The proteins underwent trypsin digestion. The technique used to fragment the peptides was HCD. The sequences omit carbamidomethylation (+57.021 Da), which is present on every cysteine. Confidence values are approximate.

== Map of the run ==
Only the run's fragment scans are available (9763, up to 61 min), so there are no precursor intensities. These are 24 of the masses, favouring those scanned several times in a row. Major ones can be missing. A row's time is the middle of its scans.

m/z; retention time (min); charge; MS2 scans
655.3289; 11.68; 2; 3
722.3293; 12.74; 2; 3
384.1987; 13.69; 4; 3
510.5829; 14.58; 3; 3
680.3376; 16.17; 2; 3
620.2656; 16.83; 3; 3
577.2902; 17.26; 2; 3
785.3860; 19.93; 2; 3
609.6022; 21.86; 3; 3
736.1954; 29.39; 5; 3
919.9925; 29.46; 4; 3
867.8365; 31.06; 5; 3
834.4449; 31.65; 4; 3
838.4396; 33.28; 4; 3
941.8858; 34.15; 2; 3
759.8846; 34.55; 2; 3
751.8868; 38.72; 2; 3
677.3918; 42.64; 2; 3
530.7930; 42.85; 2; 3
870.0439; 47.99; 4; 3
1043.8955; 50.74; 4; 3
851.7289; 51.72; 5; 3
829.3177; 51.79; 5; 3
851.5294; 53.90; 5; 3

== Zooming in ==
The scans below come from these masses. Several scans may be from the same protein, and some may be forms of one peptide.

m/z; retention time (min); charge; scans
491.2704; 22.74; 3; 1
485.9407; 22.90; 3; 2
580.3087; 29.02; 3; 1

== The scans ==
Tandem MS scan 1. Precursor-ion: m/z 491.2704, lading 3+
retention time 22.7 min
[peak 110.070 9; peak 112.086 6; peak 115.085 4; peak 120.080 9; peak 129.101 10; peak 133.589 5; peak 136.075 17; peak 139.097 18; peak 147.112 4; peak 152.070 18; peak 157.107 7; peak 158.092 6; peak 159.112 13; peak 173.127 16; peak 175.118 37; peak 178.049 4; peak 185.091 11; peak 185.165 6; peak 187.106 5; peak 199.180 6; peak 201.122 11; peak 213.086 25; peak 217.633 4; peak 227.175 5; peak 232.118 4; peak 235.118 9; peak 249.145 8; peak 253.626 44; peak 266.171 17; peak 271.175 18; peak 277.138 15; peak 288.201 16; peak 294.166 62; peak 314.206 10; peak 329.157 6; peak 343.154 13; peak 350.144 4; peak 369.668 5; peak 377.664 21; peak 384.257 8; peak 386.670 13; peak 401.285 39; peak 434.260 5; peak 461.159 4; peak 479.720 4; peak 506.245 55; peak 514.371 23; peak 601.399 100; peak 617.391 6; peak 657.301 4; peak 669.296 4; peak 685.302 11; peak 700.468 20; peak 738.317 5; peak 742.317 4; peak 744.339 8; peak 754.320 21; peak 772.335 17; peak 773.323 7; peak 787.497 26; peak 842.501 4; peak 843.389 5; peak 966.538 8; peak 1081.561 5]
Labelled peaks: nothing assigned
Leading candidate: none found

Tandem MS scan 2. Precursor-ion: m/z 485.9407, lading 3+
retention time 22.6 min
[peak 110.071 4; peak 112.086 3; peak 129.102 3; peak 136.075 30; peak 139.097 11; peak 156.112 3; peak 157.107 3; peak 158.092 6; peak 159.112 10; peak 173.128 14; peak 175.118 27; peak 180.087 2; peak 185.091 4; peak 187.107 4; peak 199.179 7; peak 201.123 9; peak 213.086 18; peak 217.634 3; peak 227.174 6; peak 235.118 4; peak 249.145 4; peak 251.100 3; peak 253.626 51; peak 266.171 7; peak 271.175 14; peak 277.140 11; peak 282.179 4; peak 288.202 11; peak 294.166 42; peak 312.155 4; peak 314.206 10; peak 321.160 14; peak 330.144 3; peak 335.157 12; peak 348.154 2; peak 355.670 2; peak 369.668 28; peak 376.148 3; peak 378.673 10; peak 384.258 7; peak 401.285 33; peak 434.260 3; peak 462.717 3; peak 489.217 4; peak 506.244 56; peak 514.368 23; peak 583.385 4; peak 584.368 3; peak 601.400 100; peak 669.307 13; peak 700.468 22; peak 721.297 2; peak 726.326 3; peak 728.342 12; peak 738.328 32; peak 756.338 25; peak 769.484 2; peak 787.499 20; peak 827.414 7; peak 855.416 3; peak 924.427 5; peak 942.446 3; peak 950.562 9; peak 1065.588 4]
Labelled peaks: y1 at 175.118, y2 at 288.202, y3 at 401.285, y4 at 514.368, y5 at 601.400, y6 at 700.468, y7 at 787.499, y8 at 950.562, y9 at 1065.588, b2 at 294.166, b4 at 506.244, b4++ at 253.626, b5 at 669.307, b5++ at 335.157, b6 at 756.338, b6++ at 378.673, b8 at 942.446, y1-H2O at 157.107, y1-NH3 at 158.092, y2-NH3 at 271.175, y3-NH3 at 384.258, y5-H2O at 583.385, y5-NH3 at 584.368, y7-H2O at 769.484, b2-NH3 at 277.140, b3-H2O++ at 187.107, b4-NH3 at 489.217, b6-H2O at 738.328, b6-H2O++ at 369.668, b8-H2O at 924.427, b8-H2O++ at 462.717, a2 at 266.171, a6 at 728.342, int(SL-CO) at 173.128, int(PD-CO) at 185.091, int(LL-CO) at 199.179, int(SL) at 201.123, int(PD) at 213.086, int(LL) at 227.174, int(HP) at 235.118, int(YS) at 251.100, int(SLL) at 314.206, int(PDY) at 376.148, immonium H at 110.071, immonium R-NH3 at 112.086, immonium Y at 136.075
Leading candidate: RHPDYSVSLLLR
Estimated probability: 99%
Other possibilities: none

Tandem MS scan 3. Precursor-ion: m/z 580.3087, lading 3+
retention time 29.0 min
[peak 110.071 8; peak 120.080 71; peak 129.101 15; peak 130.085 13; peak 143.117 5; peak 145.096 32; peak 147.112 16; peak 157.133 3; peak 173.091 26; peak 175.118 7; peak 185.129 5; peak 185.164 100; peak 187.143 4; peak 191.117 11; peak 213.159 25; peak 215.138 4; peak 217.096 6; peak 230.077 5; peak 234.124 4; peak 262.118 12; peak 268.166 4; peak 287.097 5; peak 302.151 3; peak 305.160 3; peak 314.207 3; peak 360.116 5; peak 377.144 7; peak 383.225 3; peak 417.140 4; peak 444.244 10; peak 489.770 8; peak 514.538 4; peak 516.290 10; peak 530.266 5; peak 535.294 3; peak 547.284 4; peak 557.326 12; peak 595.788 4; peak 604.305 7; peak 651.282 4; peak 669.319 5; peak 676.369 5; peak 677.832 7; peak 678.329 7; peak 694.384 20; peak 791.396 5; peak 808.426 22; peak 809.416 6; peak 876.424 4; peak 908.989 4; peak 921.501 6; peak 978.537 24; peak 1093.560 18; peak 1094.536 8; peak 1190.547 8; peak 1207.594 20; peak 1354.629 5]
Labelled peaks: y1 at 147.112, y4 at 444.244, y5 at 557.326, y6 at 694.384, y7 at 808.426, y9 at 978.537, y9++ at 489.770, y10 at 1093.560, y10++ at 547.284, y11 at 1207.594, y11++ at 604.305, y12++ at 677.832, b2 at 213.159, b3 at 314.207, y1-H2O at 129.101, y1-NH3 at 130.085, y6-H2O at 676.369, y7-NH3 at 791.396, y11-NH3++ at 595.788, y12-NH3++ at 669.319, a2 at 185.164, int(TA-CO) at 145.096, int(TA) at 173.091, int(IT-CO) at 187.143, int(IT) at 215.138, int(ND) at 230.077, int(FN-CO) at 234.124, int(FN) at 262.118, int(NDG) at 287.097, int(FND) at 377.144, immonium H at 110.071, immonium F at 120.080, y12++ M+1 at 678.329
Leading candidate: VITAFNDGLNHLD[Dehydrated]SLK
Estimated probability: 80%
Other possibilities: VITAFNDGLNHLDS[Dehydrated]LK, 10%
The peaks do not settle the modification site.

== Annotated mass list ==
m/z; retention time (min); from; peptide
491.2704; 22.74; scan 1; not assigned
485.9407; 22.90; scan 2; RHPDYSVSLLLR
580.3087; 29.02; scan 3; VITAFNDGLNHLD[Dehydrated]SLK (site uncertain)